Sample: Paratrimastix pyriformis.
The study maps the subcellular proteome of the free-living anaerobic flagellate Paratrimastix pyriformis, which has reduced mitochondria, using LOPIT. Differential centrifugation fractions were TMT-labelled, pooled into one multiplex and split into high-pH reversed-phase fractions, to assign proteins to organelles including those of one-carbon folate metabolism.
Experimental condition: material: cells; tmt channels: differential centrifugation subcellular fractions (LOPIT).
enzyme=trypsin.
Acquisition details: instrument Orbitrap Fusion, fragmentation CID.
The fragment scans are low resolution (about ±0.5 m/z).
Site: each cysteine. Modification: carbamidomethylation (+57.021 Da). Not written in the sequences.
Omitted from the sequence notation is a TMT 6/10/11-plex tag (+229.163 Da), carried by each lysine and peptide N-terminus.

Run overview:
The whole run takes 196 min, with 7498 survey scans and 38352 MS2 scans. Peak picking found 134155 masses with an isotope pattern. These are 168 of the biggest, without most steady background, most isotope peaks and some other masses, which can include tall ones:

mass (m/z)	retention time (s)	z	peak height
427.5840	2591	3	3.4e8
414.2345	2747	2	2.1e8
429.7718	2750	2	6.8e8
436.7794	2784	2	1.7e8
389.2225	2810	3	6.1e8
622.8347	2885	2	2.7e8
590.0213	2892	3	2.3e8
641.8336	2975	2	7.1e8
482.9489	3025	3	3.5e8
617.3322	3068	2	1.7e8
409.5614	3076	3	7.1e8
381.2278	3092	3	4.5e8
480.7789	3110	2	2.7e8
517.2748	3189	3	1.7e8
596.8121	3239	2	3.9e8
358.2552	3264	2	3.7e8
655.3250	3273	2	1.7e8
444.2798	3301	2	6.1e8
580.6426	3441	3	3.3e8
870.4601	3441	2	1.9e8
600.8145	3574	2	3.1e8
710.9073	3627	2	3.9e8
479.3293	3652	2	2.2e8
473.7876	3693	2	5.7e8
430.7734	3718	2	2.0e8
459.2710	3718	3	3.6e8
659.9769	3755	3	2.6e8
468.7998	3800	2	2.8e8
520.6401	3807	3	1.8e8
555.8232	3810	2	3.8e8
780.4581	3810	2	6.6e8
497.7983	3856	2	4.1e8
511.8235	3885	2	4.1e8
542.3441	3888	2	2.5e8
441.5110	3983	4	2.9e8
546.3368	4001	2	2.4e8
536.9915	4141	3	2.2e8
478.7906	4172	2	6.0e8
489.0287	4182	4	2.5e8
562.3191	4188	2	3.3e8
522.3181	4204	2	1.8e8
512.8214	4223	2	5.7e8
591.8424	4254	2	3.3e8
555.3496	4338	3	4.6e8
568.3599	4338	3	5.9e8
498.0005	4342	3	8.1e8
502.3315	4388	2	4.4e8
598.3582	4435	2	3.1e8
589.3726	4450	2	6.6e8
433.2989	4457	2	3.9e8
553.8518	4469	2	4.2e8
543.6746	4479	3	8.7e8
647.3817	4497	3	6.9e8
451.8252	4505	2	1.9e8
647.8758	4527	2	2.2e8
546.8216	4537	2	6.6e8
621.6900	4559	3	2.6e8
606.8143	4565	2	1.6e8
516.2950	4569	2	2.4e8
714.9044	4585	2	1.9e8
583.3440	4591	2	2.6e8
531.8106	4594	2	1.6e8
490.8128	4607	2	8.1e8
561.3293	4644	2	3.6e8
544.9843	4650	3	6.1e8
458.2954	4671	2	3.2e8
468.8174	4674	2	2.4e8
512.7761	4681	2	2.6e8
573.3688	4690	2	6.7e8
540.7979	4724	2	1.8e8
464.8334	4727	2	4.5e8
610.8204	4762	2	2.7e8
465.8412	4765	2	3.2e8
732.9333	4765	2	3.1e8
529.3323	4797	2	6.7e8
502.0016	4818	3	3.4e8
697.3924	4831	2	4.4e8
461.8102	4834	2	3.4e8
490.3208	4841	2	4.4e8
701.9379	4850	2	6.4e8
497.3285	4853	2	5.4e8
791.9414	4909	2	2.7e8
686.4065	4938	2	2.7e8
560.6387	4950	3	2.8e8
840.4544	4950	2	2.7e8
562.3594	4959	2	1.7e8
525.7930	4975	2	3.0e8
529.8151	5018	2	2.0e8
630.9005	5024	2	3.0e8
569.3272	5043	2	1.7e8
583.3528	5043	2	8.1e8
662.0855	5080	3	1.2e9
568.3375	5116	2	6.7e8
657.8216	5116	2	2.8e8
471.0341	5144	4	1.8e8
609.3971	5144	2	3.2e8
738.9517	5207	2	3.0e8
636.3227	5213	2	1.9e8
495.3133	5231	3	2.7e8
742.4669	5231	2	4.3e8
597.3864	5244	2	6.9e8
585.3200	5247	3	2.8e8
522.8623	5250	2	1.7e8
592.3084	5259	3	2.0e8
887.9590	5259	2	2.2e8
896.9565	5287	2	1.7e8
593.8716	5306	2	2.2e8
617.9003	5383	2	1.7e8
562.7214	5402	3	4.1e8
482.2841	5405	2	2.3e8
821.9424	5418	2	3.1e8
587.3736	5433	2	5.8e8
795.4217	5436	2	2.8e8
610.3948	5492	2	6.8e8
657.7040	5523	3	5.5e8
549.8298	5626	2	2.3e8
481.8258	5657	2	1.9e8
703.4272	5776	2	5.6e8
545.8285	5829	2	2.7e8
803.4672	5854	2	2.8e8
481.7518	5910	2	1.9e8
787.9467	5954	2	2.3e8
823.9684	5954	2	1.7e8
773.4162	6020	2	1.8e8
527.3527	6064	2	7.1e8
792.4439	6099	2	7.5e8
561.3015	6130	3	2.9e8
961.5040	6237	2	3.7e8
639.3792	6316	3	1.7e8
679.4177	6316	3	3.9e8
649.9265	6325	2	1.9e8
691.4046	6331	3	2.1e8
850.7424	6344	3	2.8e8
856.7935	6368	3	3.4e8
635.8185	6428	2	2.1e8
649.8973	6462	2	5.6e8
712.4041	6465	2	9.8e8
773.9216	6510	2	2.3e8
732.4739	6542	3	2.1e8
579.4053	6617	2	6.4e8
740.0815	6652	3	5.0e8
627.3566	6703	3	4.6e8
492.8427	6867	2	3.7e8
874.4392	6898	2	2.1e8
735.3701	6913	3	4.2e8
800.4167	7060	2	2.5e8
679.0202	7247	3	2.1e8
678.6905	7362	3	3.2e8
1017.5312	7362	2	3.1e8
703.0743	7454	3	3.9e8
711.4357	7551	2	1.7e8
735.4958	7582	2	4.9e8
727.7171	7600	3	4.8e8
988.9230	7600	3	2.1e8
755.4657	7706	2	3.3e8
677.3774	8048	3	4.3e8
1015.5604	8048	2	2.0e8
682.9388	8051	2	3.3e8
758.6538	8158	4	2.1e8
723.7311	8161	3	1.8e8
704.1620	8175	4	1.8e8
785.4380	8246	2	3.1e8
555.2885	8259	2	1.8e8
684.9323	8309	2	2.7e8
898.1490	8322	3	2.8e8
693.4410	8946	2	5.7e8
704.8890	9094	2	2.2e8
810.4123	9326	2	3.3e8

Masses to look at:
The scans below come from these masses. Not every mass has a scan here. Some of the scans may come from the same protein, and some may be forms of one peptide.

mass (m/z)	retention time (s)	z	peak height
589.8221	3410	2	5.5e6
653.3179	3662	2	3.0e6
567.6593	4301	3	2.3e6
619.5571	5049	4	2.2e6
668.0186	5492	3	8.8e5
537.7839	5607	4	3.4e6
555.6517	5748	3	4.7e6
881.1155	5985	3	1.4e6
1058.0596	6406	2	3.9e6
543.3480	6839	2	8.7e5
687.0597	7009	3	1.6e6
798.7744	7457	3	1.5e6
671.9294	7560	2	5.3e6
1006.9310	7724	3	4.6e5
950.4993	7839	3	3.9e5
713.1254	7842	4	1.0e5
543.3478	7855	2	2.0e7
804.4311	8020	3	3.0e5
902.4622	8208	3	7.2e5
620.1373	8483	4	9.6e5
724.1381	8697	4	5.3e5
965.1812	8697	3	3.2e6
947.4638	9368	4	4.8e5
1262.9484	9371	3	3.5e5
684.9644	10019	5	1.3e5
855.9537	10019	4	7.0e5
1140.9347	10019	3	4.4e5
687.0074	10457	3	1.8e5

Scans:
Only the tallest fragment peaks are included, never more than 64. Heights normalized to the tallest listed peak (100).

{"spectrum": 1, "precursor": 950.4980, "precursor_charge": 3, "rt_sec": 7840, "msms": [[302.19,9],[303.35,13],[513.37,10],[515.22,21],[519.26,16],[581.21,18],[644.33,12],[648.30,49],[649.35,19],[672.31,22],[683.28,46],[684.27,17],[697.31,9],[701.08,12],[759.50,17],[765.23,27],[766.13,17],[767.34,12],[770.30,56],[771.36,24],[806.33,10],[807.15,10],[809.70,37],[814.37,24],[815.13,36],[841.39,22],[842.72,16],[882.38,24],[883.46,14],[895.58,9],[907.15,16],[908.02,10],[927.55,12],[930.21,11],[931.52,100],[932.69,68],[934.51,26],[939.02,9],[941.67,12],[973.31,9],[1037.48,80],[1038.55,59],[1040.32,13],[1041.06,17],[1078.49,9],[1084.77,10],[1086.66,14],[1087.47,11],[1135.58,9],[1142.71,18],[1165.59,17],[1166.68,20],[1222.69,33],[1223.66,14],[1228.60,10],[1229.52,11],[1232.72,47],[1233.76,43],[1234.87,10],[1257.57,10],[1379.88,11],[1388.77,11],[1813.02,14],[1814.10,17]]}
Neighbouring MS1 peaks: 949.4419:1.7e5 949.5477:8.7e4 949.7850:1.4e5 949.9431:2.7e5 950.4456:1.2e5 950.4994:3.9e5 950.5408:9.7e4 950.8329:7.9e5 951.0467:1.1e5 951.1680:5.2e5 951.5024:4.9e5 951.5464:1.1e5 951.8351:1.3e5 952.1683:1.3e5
Fragment assignments: 515.22 -> y5, 519.26 -> y11(2+), 648.30 -> b4, 649.35 -> b4 iso1, 683.28 -> y7, 684.27 -> y7 iso1, 765.23 -> b14(2+), 770.30 -> y8, 771.36 -> y8 iso1, 809.70 -> y18(2+), 814.37 -> b15(2+), 841.39 -> y9, 907.15 -> b17(2+), 931.52 -> b7, 932.69 -> b7 iso1, 1037.48 -> y11, 1038.55 -> y11 iso1, 1165.59 -> y12, 1222.69 -> y13, 1223.66 -> y13 iso1, 1232.72 -> b10, 1233.76 -> b10 iso1, 1813.02 -> b17, 1814.10 -> b17 iso1
Candidate sequences: {"ASFLPGEPGFPAAGVGQPVASPAPDGAR": 0.90}
Source protein: Crp/Fnr family transcriptional regulator (PAPYR_1900, A0ABQ8URL4)

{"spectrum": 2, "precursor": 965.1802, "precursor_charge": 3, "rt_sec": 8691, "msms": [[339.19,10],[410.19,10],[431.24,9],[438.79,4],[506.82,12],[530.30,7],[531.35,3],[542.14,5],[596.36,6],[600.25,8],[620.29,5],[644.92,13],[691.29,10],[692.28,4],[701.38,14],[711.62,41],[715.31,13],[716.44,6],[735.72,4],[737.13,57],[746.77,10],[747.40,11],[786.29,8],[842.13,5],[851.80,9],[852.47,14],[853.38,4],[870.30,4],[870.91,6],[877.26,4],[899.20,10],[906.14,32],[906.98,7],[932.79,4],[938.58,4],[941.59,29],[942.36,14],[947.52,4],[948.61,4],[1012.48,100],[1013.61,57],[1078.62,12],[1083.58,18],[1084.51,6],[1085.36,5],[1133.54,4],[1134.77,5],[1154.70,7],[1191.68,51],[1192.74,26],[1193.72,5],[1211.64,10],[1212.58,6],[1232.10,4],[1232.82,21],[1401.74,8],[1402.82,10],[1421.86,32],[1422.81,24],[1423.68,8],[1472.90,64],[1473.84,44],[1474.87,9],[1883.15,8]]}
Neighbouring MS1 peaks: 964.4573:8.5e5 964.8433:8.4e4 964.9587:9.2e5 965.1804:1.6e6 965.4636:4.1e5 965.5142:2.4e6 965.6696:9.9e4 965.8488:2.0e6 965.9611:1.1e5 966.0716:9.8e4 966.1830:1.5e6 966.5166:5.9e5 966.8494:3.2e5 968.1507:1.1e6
Fragment assignments: 431.24 -> y3, 438.79 -> b6(2+), 506.82 -> y9(2+), 530.30 -> y4, 596.36 -> b9(2+), 600.25 -> b4, 644.92 -> b10(2+), 701.38 -> b11(2+), 711.62 -> y14(2+), 715.31 -> y6, 716.44 -> y6 iso1, 737.13 -> b12(2+), 746.77 -> y15(2+), 747.40 -> b5, 786.29 -> y7, 842.13 -> b14(2+), 851.80 -> y17(2+), 870.91 -> b15(2+), 906.14 -> b16(2+), 932.79 -> b17-H2O(2+), 941.59 -> b17(2+), 1012.48 -> y9, 1013.61 -> y9 iso1, 1078.62 -> b8, 1083.58 -> y10, 1084.51 -> y10 iso1, 1154.70 -> y11, 1191.68 -> b9, 1192.74 -> b9 iso1, 1211.64 -> y12, 1212.58 -> y12 iso1, 1232.10 -> b23(2+), 1401.74 -> b11, 1421.86 -> y14, 1422.81 -> y14 iso1, 1472.90 -> b12, 1473.84 -> b12 iso1
Candidate sequences: {"GEALFESDLPLAPLGAAPEAGQVQQR": 0.99}
Source protein: Microtubule-associated protein (PAPYR_2666, A0ABQ8UT06)

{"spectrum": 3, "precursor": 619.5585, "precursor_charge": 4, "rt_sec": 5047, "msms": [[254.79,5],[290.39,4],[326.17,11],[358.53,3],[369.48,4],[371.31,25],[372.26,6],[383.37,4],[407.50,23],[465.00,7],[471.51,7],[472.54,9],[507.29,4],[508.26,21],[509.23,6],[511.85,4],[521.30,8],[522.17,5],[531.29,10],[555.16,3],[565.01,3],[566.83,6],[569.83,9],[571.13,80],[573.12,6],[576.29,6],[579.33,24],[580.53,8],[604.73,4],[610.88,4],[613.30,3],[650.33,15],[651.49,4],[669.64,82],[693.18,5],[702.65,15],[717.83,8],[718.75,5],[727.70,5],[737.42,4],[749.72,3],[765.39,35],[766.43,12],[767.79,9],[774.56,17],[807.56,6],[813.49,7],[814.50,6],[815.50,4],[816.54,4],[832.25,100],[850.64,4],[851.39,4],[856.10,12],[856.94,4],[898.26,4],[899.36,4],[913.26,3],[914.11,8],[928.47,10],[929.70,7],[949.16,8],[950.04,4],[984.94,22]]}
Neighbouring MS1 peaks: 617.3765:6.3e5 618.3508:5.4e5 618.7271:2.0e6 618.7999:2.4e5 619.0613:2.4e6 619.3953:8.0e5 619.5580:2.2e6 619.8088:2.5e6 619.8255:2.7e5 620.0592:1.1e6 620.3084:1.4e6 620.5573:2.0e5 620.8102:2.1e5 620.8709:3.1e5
Fragment assignments: 326.17 -> y6(2+), 371.31 -> y3, 407.50 -> y7(2+), 508.26 -> y4, 509.23 -> y4 iso1, 521.30 -> y9(2+), 531.29 -> b3, 569.83 -> y10(2+), 571.13 -> y15(3+), 576.29 -> b8(2+), 579.33 -> y5, 580.53 -> y5 iso1, 650.33 -> y6, 651.49 -> y6 iso1, 669.64 -> b10(2+), 702.65 -> b17(3+), 717.83 -> b11(2+), 765.39 -> b5, 766.43 -> b5 iso1, 767.79 -> b19(3+), 774.56 -> b12(2+), 813.49 -> y7, 832.25 -> b13(2+), 856.10 -> y15(2+), 928.47 -> y8, 949.16 -> b15(2+), 984.94 -> b16(2+)
Candidate sequences: {"LGMPHPCEGEPIDYAAHPVR": 0.99}
Source protein: Microtubule-associated protein (PAPYR_2666, A0ABQ8UT06)

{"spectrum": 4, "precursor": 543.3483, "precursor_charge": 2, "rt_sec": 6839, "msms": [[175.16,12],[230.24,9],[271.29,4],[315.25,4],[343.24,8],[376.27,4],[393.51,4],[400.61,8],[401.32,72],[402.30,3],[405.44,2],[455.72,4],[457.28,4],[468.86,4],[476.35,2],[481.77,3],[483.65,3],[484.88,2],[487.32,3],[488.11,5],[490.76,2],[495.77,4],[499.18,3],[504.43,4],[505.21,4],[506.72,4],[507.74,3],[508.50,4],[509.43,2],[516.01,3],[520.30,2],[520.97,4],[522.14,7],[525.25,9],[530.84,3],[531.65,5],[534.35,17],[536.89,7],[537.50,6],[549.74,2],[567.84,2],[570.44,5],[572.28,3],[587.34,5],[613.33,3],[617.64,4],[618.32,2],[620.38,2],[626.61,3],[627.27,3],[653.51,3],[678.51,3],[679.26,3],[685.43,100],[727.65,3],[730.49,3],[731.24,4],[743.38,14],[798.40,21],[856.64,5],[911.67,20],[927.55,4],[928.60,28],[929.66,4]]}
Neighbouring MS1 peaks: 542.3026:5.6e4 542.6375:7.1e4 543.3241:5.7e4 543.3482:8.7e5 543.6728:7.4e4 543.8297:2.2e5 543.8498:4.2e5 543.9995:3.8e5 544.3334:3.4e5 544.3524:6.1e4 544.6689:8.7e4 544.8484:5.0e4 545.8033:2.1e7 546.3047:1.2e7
Fragment assignments: 175.16 -> y1, 271.29 -> y2-NH3, 343.24 -> b1, 401.32 -> y3, 402.30 -> y3 iso1, 457.28 -> b3, 534.35 -> precursor-H2O(2+), 570.44 -> b4, 685.43 -> b5, 743.38 -> y7, 798.40 -> b6, 911.67 -> b7
Candidate sequences: {"LGGLDILR": 0.90}
Source protein: non-specific serine/threonine protein kinase (PAPYR_1047, A0ABQ8UTG0)

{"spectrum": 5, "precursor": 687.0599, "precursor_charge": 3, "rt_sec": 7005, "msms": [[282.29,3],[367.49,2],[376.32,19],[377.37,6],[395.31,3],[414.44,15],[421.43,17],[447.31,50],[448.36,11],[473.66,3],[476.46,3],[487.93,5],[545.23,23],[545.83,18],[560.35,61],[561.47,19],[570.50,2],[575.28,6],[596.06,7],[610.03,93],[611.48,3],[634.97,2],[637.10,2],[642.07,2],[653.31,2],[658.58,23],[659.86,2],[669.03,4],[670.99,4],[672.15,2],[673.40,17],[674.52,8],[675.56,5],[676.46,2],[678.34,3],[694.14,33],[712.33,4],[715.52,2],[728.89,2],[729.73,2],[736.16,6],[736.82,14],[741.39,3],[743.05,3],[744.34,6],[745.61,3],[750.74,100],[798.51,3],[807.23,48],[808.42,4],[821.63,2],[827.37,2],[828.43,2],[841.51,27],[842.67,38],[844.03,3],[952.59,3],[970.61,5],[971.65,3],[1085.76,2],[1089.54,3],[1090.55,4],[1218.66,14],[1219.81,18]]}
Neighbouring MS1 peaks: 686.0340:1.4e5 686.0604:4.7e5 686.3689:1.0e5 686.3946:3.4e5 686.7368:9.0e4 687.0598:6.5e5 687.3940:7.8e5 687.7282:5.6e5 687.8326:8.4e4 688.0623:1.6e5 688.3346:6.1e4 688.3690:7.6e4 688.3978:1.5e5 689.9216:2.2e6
Fragment assignments: 376.32 -> y1, 377.37 -> y1 iso1, 414.44 -> b5(2+), 421.43 -> y6(2+), 447.31 -> y2, 448.36 -> y2 iso1, 545.23 -> b7(2+), 560.35 -> y3, 561.47 -> y3 iso1, 575.28 -> b3, 610.03 -> b8(2+), 658.58 -> b9(2+), 673.40 -> y4, 694.14 -> b10(2+), 712.33 -> b4, 743.05 -> y11(2+), 750.74 -> b11(2+), 807.23 -> b12(2+), 827.37 -> b5, 841.51 -> y6, 842.67 -> b13(2+), 952.59 -> y7-H2O, 970.61 -> y7, 971.65 -> y7 iso1, 1089.54 -> b7, 1218.66 -> b8
Candidate sequences: {"FVVHDFDEPAIIAK": 0.99}
Source protein: Mhck ef2 kinase domain family protein (PAPYR_2637, A0ABQ8UPS9)

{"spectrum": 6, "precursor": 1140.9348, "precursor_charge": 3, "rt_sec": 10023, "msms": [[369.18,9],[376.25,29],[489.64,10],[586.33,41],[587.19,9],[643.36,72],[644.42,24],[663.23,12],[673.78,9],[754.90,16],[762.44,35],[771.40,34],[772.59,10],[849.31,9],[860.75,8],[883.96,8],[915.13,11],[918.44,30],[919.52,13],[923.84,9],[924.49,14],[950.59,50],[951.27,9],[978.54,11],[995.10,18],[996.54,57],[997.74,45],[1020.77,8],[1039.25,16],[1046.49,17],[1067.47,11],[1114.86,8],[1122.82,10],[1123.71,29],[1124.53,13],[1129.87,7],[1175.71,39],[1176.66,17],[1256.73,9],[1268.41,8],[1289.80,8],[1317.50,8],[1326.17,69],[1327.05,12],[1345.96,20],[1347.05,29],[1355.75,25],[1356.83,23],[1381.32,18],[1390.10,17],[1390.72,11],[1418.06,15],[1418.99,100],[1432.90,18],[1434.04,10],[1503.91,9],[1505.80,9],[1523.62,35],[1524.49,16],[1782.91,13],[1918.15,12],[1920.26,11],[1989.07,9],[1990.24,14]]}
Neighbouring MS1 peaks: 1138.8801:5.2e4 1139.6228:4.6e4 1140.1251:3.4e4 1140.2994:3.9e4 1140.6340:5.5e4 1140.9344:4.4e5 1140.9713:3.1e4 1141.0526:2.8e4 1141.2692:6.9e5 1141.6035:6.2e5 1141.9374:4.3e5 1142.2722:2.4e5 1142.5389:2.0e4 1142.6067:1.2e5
Fragment assignments: 376.25 -> y1, 586.33 -> y3, 587.19 -> y3 iso1, 643.36 -> y4, 644.42 -> y4 iso1, 663.23 -> b4, 762.44 -> b5, 771.40 -> y5, 772.59 -> y5 iso1, 849.31 -> b6, 915.13 -> b14-H2O(2+), 918.44 -> y6, 919.52 -> y6 iso1, 923.84 -> b14(2+), 950.59 -> b15-H2O(2+), 978.54 -> b7-H2O, 995.10 -> b16(2+), 996.54 -> b7, 997.74 -> b7 iso1, 1046.49 -> y7, 1067.47 -> b18(2+), 1114.86 -> b19-H2O(2+), 1123.71 -> b19(2+), 1175.71 -> y8, 1176.66 -> y8 iso1, 1256.73 -> b9, 1345.96 -> y10, 1355.75 -> b10, 1356.83 -> b10 iso1, 1390.10 -> b23(2+), 1418.06 -> b24(2+), 1432.90 -> y11, 1434.04 -> y11 iso1, 1503.91 -> y12, 1523.62 -> b26(2+), 1918.15 -> b15, 1989.07 -> b16
Candidate sequences: {"TANFVSFPYVFENTAASGIEQFQGPIK": 0.99}
Source protein: Thioredoxin domain-containing protein (PAPYR_4644, A0ABQ8UM47)

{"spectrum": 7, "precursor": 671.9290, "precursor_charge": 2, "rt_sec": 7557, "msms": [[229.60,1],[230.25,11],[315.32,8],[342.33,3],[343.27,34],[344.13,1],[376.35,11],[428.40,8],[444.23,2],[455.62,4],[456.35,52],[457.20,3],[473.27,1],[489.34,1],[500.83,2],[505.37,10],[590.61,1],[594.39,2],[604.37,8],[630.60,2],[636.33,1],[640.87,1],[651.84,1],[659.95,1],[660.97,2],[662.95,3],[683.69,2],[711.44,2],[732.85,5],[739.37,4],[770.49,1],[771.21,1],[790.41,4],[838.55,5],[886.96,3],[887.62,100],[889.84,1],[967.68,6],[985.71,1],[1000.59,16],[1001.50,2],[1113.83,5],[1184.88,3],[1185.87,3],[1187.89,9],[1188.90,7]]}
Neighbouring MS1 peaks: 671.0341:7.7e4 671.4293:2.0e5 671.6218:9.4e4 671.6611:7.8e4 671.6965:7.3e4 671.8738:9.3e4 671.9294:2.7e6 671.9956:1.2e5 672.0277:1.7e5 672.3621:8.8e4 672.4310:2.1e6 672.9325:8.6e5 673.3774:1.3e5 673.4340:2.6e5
Fragment assignments: 315.32 -> a1, 343.27 -> b1, 376.35 -> y1, 428.40 -> a2, 456.35 -> b2, 457.20 -> b2 iso1, 500.83 -> y6(2+), 505.37 -> y2, 604.37 -> y3, 662.95 -> precursor-H2O(2+), 739.37 -> b4, 790.41 -> y4, 838.55 -> b5, 887.62 -> y5, 967.68 -> b6, 1000.59 -> y6, 1001.50 -> y6 iso1
Candidate sequences: {"LLPWVEK": 0.99}
Source protein: Replication factor C subunit 4 (PAPYR_287, A0ABQ8UX50)

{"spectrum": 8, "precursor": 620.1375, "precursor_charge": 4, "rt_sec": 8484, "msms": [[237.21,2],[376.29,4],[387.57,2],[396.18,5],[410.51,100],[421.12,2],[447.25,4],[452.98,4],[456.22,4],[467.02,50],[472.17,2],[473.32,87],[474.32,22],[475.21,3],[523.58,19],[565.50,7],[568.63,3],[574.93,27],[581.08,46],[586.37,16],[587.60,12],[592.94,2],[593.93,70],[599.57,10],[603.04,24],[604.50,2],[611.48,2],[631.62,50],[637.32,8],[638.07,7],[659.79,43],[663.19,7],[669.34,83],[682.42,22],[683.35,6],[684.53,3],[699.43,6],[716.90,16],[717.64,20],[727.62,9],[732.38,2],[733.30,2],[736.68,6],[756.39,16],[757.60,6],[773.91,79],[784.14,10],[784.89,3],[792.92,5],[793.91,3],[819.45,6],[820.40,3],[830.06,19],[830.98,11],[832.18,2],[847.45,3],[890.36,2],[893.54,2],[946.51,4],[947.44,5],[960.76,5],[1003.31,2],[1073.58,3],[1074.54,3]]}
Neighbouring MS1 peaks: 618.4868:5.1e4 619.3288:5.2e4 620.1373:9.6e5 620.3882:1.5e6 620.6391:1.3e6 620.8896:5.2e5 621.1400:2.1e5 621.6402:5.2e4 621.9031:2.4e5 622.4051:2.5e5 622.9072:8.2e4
Fragment assignments: 376.29 -> y1, 410.51 -> b5(2+), 467.02 -> b6(2+), 473.32 -> y2, 474.32 -> y2 iso1, 523.58 -> b7(2+), 574.93 -> b13(3+), 581.08 -> b8(2+), 586.37 -> y3, 593.93 -> b14(3+) or y9-H2O(2+), 599.57 -> y14(3+), 603.04 -> y9(2+), 631.62 -> b15(3+), 637.32 -> b9(2+), 659.79 -> y10(2+), 669.34 -> b16(3+), 682.42 -> b4, 683.35 -> b4 iso1, 699.43 -> y4, 716.90 -> y11(2+), 727.62 -> b11-H2O(2+), 736.68 -> b11(2+), 756.39 -> y5, 773.91 -> y12(2+), 784.14 -> b12-H2O(2+), 792.92 -> b12(2+), 819.45 -> b5, 820.40 -> b5 iso1, 830.06 -> y13(2+), 893.54 -> y6, 946.51 -> b15(2+)
Candidate sequences: {"ILPEHILDLPTLHGIIPK": 0.99}
Source protein: ThiF family protein (PAPYR_6469, A0ABQ8UKV1)

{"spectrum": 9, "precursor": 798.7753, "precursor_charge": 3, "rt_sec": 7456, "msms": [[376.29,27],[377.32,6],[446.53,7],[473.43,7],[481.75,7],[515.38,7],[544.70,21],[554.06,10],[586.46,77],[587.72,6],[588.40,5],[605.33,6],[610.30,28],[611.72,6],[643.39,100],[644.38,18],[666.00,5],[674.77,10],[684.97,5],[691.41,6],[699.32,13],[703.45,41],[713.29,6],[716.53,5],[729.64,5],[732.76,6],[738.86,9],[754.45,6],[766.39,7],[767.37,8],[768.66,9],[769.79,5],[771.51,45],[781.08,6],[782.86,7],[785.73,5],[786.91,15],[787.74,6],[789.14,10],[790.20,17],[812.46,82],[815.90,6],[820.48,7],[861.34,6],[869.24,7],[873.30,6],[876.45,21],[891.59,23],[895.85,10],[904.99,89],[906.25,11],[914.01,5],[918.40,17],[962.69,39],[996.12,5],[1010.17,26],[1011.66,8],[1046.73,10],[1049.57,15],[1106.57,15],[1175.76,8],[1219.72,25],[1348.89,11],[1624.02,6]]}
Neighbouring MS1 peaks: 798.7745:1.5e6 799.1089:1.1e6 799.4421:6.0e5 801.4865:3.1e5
Compared with scan 6, the neutral mass is about 1026.48 Da lighter. Shared peaks include scan 6's y1, y3, y4, y5, y7 and y8. Moved by the same mass, divided by the ion's charge: scan 6's b15 to 891.59 (b6 here), b16 to 962.69 (b7 here), b18(2+) to 554.06 (b9(2+) here), b19(2+) to 610.30 (b10(2+) here), b23(2+) to 876.45 (b14(2+) here).
Fragment assignments: 376.29 -> y1, 377.32 -> y1 iso1, 544.70 -> b9-H2O(2+), 554.06 -> b9(2+), 586.46 -> y3, 605.33 -> b3, 610.30 -> b10(2+), 643.39 -> y4, 644.38 -> y4 iso1, 666.00 -> b11-H2O(2+), 674.77 -> b11(2+), 691.41 -> a4, 738.86 -> b12(2+), 754.45 -> y5-NH3, 771.51 -> y5, 812.46 -> b13(2+), 820.48 -> b5, 876.45 -> b14(2+), 891.59 -> b6, 895.85 -> y15(2+) or b15-H2O(2+), 904.99 -> b15(2+), 962.69 -> b7, 1010.17 -> b17(2+), 1046.73 -> y7, 1049.57 -> b8, 1106.57 -> b9, 1175.76 -> y8, 1219.72 -> b10
Candidate sequences: {"VFENTAASGIEQFQGPIK": 0.99}
Source protein: Thioredoxin domain-containing protein (PAPYR_4644, A0ABQ8UM47)

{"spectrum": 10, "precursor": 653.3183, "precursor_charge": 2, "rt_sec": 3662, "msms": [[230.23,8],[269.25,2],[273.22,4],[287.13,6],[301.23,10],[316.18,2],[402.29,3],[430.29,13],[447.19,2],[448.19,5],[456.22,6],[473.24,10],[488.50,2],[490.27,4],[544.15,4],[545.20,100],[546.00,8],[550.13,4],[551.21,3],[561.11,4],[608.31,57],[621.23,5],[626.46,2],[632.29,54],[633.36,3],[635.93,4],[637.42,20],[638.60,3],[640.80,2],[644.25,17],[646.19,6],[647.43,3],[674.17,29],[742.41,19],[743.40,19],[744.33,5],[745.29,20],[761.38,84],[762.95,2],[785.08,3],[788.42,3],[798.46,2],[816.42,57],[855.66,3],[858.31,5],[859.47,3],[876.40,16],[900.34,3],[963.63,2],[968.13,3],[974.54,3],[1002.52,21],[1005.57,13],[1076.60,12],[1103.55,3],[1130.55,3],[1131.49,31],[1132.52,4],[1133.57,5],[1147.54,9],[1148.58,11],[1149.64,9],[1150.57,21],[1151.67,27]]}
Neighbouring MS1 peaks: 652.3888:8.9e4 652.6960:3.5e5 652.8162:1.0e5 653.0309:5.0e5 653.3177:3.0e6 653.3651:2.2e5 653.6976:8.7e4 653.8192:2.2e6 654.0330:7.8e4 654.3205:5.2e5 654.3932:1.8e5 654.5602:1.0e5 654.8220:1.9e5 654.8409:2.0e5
Fragment assignments: 273.22 -> a1, 287.13 -> y2-NH3, 301.23 -> b1, 402.29 -> a2, 430.29 -> b2, 473.24 -> y3-NH3, 490.27 -> y3, 545.20 -> b3, 632.29 -> y5, 633.36 -> y5 iso1, 644.25 -> precursor-H2O(2+), 743.40 -> y6-H2O, 745.29 -> b5, 761.38 -> y6, 788.42 -> a6, 798.46 -> b6-H2O, 816.42 -> b6, 858.31 -> y7-H2O, 876.40 -> y7, 974.54 -> a7, 1002.52 -> b7, 1005.57 -> y8, 1103.55 -> a8, 1131.49 -> b8, 1132.52 -> b8 iso1
Candidate sequences: {"AEDEAAWER": 0.99}
Source protein: Microtubule-associated protein (PAPYR_2666, A0ABQ8UT06)

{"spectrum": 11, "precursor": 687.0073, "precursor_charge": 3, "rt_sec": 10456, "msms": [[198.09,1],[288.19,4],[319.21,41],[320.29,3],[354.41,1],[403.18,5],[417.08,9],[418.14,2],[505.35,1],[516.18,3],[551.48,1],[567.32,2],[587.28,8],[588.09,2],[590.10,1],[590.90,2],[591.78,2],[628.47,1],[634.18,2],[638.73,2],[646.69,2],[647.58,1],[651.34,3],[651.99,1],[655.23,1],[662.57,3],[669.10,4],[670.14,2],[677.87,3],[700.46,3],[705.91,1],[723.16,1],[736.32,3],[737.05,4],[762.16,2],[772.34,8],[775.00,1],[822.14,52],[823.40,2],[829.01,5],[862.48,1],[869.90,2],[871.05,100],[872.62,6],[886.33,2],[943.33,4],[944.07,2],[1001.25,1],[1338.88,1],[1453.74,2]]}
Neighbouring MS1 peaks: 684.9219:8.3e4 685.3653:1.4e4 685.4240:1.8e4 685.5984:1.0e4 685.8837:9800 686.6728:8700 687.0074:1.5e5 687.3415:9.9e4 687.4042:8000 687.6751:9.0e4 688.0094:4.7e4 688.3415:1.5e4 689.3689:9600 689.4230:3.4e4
Fragment assignments: no assignments
Candidate sequences: unidentified

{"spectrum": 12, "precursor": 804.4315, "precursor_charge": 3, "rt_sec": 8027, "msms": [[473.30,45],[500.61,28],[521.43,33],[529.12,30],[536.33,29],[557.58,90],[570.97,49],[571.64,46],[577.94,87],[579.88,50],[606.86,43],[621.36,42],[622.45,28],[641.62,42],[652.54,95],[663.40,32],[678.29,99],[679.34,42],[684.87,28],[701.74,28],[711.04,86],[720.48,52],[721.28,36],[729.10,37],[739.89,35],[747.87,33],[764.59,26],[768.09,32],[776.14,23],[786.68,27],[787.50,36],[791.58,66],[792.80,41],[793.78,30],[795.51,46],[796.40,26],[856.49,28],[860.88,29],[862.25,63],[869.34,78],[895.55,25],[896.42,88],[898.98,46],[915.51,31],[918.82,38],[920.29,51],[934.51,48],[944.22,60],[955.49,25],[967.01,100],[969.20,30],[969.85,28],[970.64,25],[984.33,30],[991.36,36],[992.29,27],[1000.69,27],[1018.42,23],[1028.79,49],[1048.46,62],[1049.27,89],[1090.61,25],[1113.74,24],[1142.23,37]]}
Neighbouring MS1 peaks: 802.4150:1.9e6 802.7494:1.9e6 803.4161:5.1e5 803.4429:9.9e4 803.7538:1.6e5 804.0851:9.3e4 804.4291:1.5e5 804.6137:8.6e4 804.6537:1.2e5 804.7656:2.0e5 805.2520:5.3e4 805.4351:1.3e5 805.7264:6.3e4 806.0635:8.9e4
Fragment assignments: 621.36 -> y5, 678.29 -> y6, 679.34 -> y6 iso1, 711.04 -> b12(2+), 739.89 -> b13(2+), 768.09 -> b14(2+), 791.58 -> y16(2+), 934.51 -> y9, 991.36 -> y10, 992.29 -> y10 iso1, 1000.69 -> b8, 1090.61 -> y11
Candidate sequences: {"EGTVITAVASYVGGAQGPSVYR": 0.90}
Source protein: Microtubule-associated protein (PAPYR_2666, A0ABQ8UT06)

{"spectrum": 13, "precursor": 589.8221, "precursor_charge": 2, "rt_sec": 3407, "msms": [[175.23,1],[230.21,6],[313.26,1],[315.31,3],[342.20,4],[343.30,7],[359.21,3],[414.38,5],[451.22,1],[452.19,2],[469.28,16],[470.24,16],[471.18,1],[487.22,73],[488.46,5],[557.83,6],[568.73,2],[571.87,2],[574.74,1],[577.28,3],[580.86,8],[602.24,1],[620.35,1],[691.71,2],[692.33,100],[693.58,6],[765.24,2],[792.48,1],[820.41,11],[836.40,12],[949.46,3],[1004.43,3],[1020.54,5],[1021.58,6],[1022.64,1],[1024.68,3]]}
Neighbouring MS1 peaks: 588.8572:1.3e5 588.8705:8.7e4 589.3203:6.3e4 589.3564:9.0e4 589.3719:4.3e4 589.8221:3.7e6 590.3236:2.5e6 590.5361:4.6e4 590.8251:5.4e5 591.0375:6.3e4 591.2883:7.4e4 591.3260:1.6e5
Fragment assignments: 315.31 -> a1, 342.20 -> y3-NH3, 343.30 -> b1, 359.21 -> y3, 414.38 -> b2, 469.28 -> y4-H2O, 470.24 -> y4-NH3, 471.18 -> y4-NH3 iso1, 487.22 -> y4, 577.28 -> b3, 580.86 -> precursor-H2O(2+), 692.33 -> b4, 765.24 -> y6, 820.41 -> b5, 836.40 -> y7, 1004.43 -> b7
Candidate sequences: {"IAYDQPSR": 0.99}
Source protein: Thioredoxin domain-containing protein (PAPYR_4644, A0ABQ8UM47)

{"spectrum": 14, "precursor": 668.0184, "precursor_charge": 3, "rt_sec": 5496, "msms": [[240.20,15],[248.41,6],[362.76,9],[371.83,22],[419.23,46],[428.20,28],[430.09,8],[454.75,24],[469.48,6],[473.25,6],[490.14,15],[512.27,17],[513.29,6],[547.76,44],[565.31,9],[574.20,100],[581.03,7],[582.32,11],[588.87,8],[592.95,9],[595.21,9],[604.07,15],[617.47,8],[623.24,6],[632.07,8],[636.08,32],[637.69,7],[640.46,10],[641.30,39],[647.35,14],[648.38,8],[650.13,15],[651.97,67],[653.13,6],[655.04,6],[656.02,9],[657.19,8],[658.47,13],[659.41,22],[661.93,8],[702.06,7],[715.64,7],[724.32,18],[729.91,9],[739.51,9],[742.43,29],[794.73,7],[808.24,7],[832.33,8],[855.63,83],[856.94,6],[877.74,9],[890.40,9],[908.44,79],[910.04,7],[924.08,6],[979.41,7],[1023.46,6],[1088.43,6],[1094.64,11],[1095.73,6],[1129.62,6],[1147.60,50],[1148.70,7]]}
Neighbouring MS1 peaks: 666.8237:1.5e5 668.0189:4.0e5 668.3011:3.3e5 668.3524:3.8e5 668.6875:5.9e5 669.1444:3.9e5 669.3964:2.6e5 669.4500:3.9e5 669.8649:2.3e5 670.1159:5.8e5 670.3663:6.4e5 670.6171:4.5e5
Fragment assignments: 371.83 -> b5(2+), 454.75 -> y7(2+), 490.14 -> y8(2+), 512.27 -> b8(2+), 547.76 -> b9(2+), 565.31 -> y10-H2O(2+) or y4-NH3, 574.20 -> y10(2+), 582.32 -> y4, 647.35 -> b11(2+), 702.06 -> b12-H2O(2+), 742.43 -> b5, 855.63 -> b6, 890.40 -> y7-H2O, 908.44 -> y7, 979.41 -> y8, 1094.64 -> b9, 1095.73 -> b9 iso1, 1129.62 -> y10-H2O, 1147.60 -> y10, 1148.70 -> y10 iso1
Candidate sequences: {"ALVQTLPAAPTQSCCR": 0.99}
Source protein: tRNA:m(4)X modification enzyme TRM13 (PAPYR_3968, A0ABQ8UL32)

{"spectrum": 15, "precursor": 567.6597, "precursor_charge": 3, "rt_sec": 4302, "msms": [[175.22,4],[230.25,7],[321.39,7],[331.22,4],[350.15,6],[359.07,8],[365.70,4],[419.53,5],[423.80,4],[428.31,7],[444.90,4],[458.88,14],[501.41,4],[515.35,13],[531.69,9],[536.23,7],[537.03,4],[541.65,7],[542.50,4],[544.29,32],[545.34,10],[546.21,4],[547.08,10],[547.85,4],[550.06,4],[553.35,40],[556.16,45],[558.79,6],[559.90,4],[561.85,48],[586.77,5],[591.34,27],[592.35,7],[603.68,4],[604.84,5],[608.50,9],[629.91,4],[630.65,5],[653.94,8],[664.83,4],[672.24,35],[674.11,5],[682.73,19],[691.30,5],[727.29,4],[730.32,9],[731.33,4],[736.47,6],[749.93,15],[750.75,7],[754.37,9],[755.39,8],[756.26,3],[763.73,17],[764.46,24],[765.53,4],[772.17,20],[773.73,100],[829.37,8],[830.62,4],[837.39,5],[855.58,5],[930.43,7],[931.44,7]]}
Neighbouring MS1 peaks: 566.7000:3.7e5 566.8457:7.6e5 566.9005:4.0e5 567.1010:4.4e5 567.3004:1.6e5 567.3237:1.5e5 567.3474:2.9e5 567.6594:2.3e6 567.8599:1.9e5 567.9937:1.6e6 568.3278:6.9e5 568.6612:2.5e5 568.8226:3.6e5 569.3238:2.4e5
Fragment assignments: 175.22 -> y1, 331.22 -> a1, 359.07 -> b1, 544.29 -> b4, 545.34 -> b4 iso1, 547.08 -> b9-H2O(2+), 556.16 -> b9(2+), 561.85 -> precursor-H2O(3+), 591.34 -> y5, 592.35 -> y5 iso1, 653.94 -> b11(2+), 672.24 -> y13(2+), 682.73 -> b12(2+), 730.32 -> y6-NH3, 731.33 -> y6-NH3 iso1, 736.47 -> b6-H2O, 754.37 -> b6, 763.73 -> b13(2+), 829.37 -> y7-NH3, 855.58 -> b7
Candidate sequences: {"EGAGPLTVRPVGYR": 0.99}
Source protein: Microtubule-associated protein (PAPYR_2666, A0ABQ8UT06)

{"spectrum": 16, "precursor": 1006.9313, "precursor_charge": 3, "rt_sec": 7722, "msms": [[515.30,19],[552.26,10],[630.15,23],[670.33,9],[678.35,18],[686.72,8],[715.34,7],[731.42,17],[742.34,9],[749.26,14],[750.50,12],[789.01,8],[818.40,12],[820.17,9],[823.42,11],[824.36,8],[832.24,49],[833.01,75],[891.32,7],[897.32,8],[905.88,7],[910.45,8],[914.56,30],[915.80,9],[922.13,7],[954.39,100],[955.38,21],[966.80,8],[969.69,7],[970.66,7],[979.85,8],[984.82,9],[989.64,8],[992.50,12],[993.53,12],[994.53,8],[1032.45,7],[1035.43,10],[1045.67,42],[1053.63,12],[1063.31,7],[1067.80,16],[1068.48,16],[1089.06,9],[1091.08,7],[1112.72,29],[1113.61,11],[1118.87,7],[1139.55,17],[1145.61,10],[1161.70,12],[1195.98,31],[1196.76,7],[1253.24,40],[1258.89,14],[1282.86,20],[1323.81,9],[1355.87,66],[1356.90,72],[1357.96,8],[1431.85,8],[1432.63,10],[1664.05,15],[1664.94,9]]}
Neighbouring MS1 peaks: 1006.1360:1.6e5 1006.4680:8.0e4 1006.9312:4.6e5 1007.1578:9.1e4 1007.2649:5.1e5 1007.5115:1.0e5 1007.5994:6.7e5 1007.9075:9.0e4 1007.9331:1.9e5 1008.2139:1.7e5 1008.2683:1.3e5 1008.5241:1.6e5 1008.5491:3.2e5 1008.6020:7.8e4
Fragment assignments: 515.30 -> b3, 630.15 -> y12(2+), 670.33 -> y6 or y17(3+), 678.35 -> y13(2+), 742.34 -> b5, 832.24 -> b12(2+), 914.56 -> b7, 954.39 -> y16(2+), 993.53 -> y9 or b8-H2O, 1089.06 -> y19(2+), 1112.72 -> b9, 1113.61 -> b9 iso1, 1118.87 -> b18(2+), 1139.55 -> y20(2+), 1161.70 -> y11, 1195.98 -> y21(2+), 1253.24 -> y22(2+), 1258.89 -> y12, 1323.81 -> b22(2+), 1355.87 -> y13, 1664.05 -> b12, 1664.94 -> b12 iso1
Candidate sequences: {"GLDNITAPTPPKPPPAPLLPEAVVR": 0.99}
Source protein: Serine/threonine-protein kinase pakC (PAPYR_10077, A0ABQ8UAK5)

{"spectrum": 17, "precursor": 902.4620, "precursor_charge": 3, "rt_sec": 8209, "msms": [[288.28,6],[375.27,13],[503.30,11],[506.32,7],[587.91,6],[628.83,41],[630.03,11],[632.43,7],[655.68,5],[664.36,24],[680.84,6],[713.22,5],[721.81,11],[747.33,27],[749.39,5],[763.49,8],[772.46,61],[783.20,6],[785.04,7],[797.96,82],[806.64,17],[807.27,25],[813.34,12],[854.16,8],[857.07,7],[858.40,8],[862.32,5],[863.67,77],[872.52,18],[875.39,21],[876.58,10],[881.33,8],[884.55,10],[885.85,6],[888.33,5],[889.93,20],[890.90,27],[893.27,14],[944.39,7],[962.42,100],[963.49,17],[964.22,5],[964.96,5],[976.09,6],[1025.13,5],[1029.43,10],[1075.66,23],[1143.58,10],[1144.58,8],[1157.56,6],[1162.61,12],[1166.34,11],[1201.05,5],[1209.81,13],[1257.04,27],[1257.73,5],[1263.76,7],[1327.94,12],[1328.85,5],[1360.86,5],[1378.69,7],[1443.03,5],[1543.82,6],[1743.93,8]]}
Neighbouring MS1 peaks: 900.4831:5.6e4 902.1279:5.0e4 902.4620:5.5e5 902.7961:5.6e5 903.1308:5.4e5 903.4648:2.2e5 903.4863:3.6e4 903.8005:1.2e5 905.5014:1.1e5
Fragment assignments: 288.28 -> y2, 375.27 -> y3, 503.30 -> y4, 628.83 -> b9(2+), 664.36 -> b10(2+), 680.84 -> y12-H2O(2+), 721.81 -> b11(2+), 747.33 -> y6, 763.49 -> b12-H2O(2+), 772.46 -> b12(2+), 807.27 -> b13-H2O(2+), 813.34 -> b5, 858.40 -> y7-NH3, 863.67 -> b14-H2O(2+), 872.52 -> b14(2+) or a6, 875.39 -> y7, 876.58 -> y7 iso1, 944.39 -> y8-H2O, 962.42 -> y8, 963.49 -> y8 iso1, 1029.43 -> b7, 1075.66 -> y9, 1143.58 -> b8, 1162.61 -> y10, 1166.34 -> b19(2+), 1209.81 -> b20(2+), 1263.76 -> y11, 1327.94 -> b10, 1328.85 -> b10 iso1, 1378.69 -> y12, 1443.03 -> b11, 1543.82 -> b12, 1743.93 -> b14
Candidate sequences: {"LLDLESENLADTSISQDEQSLR": 0.99}
Source protein: KIF-binding protein (PAPYR_3125, A0ABQ8UMV5)

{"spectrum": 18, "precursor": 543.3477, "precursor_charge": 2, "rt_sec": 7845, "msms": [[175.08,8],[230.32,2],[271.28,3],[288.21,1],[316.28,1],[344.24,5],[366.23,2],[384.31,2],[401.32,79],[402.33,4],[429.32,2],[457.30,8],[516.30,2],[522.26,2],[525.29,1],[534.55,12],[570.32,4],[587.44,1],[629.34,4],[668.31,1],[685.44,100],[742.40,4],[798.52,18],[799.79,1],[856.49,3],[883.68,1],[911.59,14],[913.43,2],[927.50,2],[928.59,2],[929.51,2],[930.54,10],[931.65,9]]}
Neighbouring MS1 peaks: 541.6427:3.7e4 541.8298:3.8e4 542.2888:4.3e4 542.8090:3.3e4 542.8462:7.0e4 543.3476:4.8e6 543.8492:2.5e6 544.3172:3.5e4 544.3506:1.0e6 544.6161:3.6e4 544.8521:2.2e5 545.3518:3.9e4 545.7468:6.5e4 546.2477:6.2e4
Same precursor as scan 4, but 17 min later. Recurring here: that scan's b3, b4, b5, b6, b7, y1 and y3.
Fragment assignments: 175.08 -> y1, 271.28 -> y2-NH3, 288.21 -> y2, 401.32 -> y3, 402.33 -> y3 iso1, 429.32 -> a3, 457.30 -> b3, 516.30 -> y4, 534.55 -> precursor-H2O(2+), 570.32 -> b4, 629.34 -> y5, 685.44 -> b5, 798.52 -> b6, 911.59 -> b7
Candidate sequences: {"LGGLDILR": 0.95}
Source protein: non-specific serine/threonine protein kinase (PAPYR_1047, A0ABQ8UTG0)

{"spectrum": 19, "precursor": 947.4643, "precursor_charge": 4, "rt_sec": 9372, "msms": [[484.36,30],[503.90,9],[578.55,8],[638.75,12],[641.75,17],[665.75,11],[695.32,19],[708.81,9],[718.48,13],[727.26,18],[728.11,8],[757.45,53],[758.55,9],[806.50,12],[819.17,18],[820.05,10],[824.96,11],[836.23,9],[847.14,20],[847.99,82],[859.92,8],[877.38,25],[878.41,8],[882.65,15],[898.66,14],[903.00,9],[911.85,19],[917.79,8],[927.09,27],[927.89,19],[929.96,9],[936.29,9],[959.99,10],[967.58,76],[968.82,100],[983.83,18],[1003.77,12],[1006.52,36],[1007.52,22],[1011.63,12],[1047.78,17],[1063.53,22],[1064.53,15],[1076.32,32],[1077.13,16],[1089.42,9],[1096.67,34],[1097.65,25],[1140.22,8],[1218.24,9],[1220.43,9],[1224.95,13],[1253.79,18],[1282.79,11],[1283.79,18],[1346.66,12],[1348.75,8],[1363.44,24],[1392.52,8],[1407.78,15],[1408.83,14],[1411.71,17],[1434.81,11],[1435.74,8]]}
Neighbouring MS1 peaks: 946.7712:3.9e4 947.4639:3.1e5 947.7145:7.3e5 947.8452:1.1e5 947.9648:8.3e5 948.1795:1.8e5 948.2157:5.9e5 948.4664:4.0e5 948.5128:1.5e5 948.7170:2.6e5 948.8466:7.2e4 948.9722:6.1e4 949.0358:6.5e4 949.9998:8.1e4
Fragment assignments: 484.36 -> y9(2+), 757.45 -> y7, 758.55 -> y7 iso1, 806.50 -> b6, 819.17 -> y15(2+), 967.58 -> y9, 983.83 -> b17(2+), 1003.77 -> y19(2+), 1006.52 -> b8, 1007.52 -> b8 iso1, 1047.78 -> b18(2+), 1063.53 -> b9, 1064.53 -> b9 iso1, 1076.32 -> b19(2+), 1096.67 -> y10 or y20(2+), 1140.22 -> y21(2+), 1220.43 -> y22(2+), 1282.79 -> y11, 1348.75 -> b12
Candidate sequences: {"VAYEGGAEGPSTCSWALQGPGEAWEPLPLSDGLR": 0.90}
Source protein: Microtubule-associated protein (PAPYR_2666, A0ABQ8UT06)

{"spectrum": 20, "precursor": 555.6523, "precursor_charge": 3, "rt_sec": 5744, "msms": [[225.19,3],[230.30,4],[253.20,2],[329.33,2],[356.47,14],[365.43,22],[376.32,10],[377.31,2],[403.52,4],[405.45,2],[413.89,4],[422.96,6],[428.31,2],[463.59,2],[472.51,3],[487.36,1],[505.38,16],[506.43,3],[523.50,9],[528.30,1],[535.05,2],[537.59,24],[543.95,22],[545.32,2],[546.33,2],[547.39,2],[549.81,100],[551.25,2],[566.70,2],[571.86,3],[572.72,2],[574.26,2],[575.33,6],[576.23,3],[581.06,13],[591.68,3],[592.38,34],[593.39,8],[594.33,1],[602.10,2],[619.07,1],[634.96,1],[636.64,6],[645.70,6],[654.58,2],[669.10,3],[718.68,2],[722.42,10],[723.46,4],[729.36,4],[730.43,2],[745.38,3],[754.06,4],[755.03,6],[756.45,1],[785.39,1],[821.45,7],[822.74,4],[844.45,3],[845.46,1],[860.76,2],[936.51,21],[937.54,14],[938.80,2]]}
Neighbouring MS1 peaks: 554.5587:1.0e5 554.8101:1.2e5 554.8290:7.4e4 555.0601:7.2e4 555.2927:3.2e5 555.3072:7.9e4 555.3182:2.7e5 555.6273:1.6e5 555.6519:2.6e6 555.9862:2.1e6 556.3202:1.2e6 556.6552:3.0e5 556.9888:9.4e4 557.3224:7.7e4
Fragment assignments: 253.20 -> y2(2+), 365.43 -> y4(2+), 376.32 -> y1, 377.31 -> y1 iso1, 428.31 -> b2, 505.38 -> y2, 506.43 -> y2 iso1, 537.59 -> b7(2+), 549.81 -> precursor-H2O(3+), 574.26 -> y3-H2O, 581.06 -> b8(2+), 592.38 -> y3, 593.39 -> y3 iso1, 722.42 -> b4, 723.46 -> b4 iso1, 729.36 -> y4, 730.43 -> y4 iso1, 821.45 -> b5, 844.45 -> y5, 845.46 -> y5 iso1, 936.51 -> b6, 937.54 -> b6 iso1
Candidate sequences: {"VVFFVDHSEK": 0.99}
Source protein: Thioredoxin domain-containing protein (PAPYR_4644, A0ABQ8UM47)

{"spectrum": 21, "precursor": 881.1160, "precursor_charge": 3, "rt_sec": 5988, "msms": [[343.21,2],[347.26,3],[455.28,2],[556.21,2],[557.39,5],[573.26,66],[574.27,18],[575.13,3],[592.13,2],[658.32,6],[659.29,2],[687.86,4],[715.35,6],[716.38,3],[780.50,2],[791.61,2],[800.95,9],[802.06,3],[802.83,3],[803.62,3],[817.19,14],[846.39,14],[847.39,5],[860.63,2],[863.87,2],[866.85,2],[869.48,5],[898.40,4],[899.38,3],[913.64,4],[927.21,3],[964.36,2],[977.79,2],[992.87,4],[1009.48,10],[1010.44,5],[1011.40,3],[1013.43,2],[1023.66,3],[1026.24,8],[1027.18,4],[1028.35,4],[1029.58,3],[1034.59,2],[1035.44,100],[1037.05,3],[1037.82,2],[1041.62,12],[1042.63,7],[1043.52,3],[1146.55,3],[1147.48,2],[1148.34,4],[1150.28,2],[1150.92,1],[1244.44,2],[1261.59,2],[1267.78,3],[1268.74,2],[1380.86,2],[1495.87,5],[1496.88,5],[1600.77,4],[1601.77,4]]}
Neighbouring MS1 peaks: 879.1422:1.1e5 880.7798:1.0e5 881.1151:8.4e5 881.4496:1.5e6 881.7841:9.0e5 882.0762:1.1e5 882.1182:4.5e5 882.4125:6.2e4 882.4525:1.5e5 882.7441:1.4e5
Fragment assignments: 343.21 -> b1, 347.26 -> y3, 557.39 -> b3, 573.26 -> y5, 574.27 -> y5 iso1, 658.32 -> b4, 659.29 -> b4 iso1, 687.86 -> y12(2+), 715.35 -> b5, 716.38 -> b5 iso1, 800.95 -> y14(2+), 817.19 -> b13(2+), 846.39 -> y8, 847.39 -> y8 iso1, 898.40 -> b14(2+), 913.64 -> b7, 927.21 -> b15(2+), 1009.48 -> y9, 1010.44 -> y9 iso1, 1023.66 -> b8-H2O, 1035.44 -> b17(2+), 1041.62 -> b8, 1042.63 -> b8 iso1, 1146.55 -> y10, 1147.48 -> y10 iso1, 1150.28 -> y21(2+), 1261.59 -> y11, 1267.78 -> b10, 1268.74 -> b10 iso1, 1380.86 -> b11, 1495.87 -> b12, 1496.88 -> b12 iso1, 1600.77 -> y14, 1601.77 -> y14 iso1
Candidate sequences: {"LTLTGPTQPELDHYGTDPETAR": 0.99}
Source protein: Crp/Fnr family transcriptional regulator (PAPYR_1900, A0ABQ8URL4)

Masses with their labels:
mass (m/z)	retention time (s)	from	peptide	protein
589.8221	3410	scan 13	IAYDQPSR	Thioredoxin domain-containing protein (A0ABQ8UM47)
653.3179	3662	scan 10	AEDEAAWER	Microtubule-associated protein (A0ABQ8UT06)
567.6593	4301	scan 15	EGAGPLTVRPVGYR	Microtubule-associated protein (A0ABQ8UT06)
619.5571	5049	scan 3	LGMPHPCEGEPIDYAAHPVR	Microtubule-associated protein (A0ABQ8UT06)
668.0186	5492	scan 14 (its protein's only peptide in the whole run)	ALVQTLPAAPTQSCCR	tRNA:m(4)X modification enzyme TRM13 (A0ABQ8UL32) (rests on one peptide)
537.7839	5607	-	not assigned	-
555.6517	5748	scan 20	VVFFVDHSEK	Thioredoxin domain-containing protein (A0ABQ8UM47)
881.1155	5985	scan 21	LTLTGPTQPELDHYGTDPETAR	Crp/Fnr family transcriptional regulator (A0ABQ8URL4)
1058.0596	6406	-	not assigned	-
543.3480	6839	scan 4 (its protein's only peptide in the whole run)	LGGLDILR	non-specific serine/threonine protein kinase (A0ABQ8UTG0) (rests on one peptide)
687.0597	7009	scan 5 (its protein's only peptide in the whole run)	FVVHDFDEPAIIAK	Mhck ef2 kinase domain family protein (A0ABQ8UPS9) (rests on one peptide)
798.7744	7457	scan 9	VFENTAASGIEQFQGPIK	Thioredoxin domain-containing protein (A0ABQ8UM47)
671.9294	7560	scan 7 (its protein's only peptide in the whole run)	LLPWVEK	Replication factor C subunit 4 (A0ABQ8UX50) (rests on one peptide)
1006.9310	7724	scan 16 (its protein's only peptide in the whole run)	GLDNITAPTPPKPPPAPLLPEAVVR	Serine/threonine-protein kinase pakC (A0ABQ8UAK5) (rests on one peptide)
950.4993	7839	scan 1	ASFLPGEPGFPAAGVGQPVASPAPDGAR	Crp/Fnr family transcriptional regulator (A0ABQ8URL4)
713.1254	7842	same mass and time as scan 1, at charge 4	ASFLPGEPGFPAAGVGQPVASPAPDGAR	Crp/Fnr family transcriptional regulator (A0ABQ8URL4)
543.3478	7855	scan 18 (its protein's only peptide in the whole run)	LGGLDILR	non-specific serine/threonine protein kinase (A0ABQ8UTG0) (rests on one peptide)
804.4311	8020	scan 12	EGTVITAVASYVGGAQGPSVYR	Microtubule-associated protein (A0ABQ8UT06)
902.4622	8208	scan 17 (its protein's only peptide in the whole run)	LLDLESENLADTSISQDEQSLR	KIF-binding protein (A0ABQ8UMV5) (rests on one peptide)
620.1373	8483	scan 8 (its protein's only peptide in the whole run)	ILPEHILDLPTLHGIIPK	ThiF family protein (A0ABQ8UKV1) (rests on one peptide)
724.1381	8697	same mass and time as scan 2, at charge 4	GEALFESDLPLAPLGAAPEAGQVQQR	Microtubule-associated protein (A0ABQ8UT06)
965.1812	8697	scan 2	GEALFESDLPLAPLGAAPEAGQVQQR	Microtubule-associated protein (A0ABQ8UT06)
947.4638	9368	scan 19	VAYEGGAEGPSTCSWALQGPGEAWEPLPLSDGLR	Microtubule-associated protein (A0ABQ8UT06)
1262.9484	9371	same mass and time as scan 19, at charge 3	VAYEGGAEGPSTCSWALQGPGEAWEPLPLSDGLR	Microtubule-associated protein (A0ABQ8UT06)
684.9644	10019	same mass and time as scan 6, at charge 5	TANFVSFPYVFENTAASGIEQFQGPIK	Thioredoxin domain-containing protein (A0ABQ8UM47)
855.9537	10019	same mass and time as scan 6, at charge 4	TANFVSFPYVFENTAASGIEQFQGPIK	Thioredoxin domain-containing protein (A0ABQ8UM47)
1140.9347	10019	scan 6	TANFVSFPYVFENTAASGIEQFQGPIK	Thioredoxin domain-containing protein (A0ABQ8UM47)
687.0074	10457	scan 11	not assigned	-

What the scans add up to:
- Scans 1 and 21: 2 peptides of Crp/Fnr family transcriptional regulator (PAPYR_1900, A0ABQ8URL4). These scans cover residues 78-99 and 155-182 of its 1059 residues.
- Scans 2, 3, 10, 12, 15 and 19: 6 peptides of Microtubule-associated protein (PAPYR_2666, A0ABQ8UT06). These scans cover residues 238-257, 311-336, 412-433, 813-846, 1181-1189 and 1327-1340 of its 1735 residues.
- Scans 6, 9, 13 and 20: 4 peptides of Thioredoxin domain-containing protein (PAPYR_4644, A0ABQ8UM47). These scans cover residues 442-451, 490-516 and 621-628 of its 776 residues.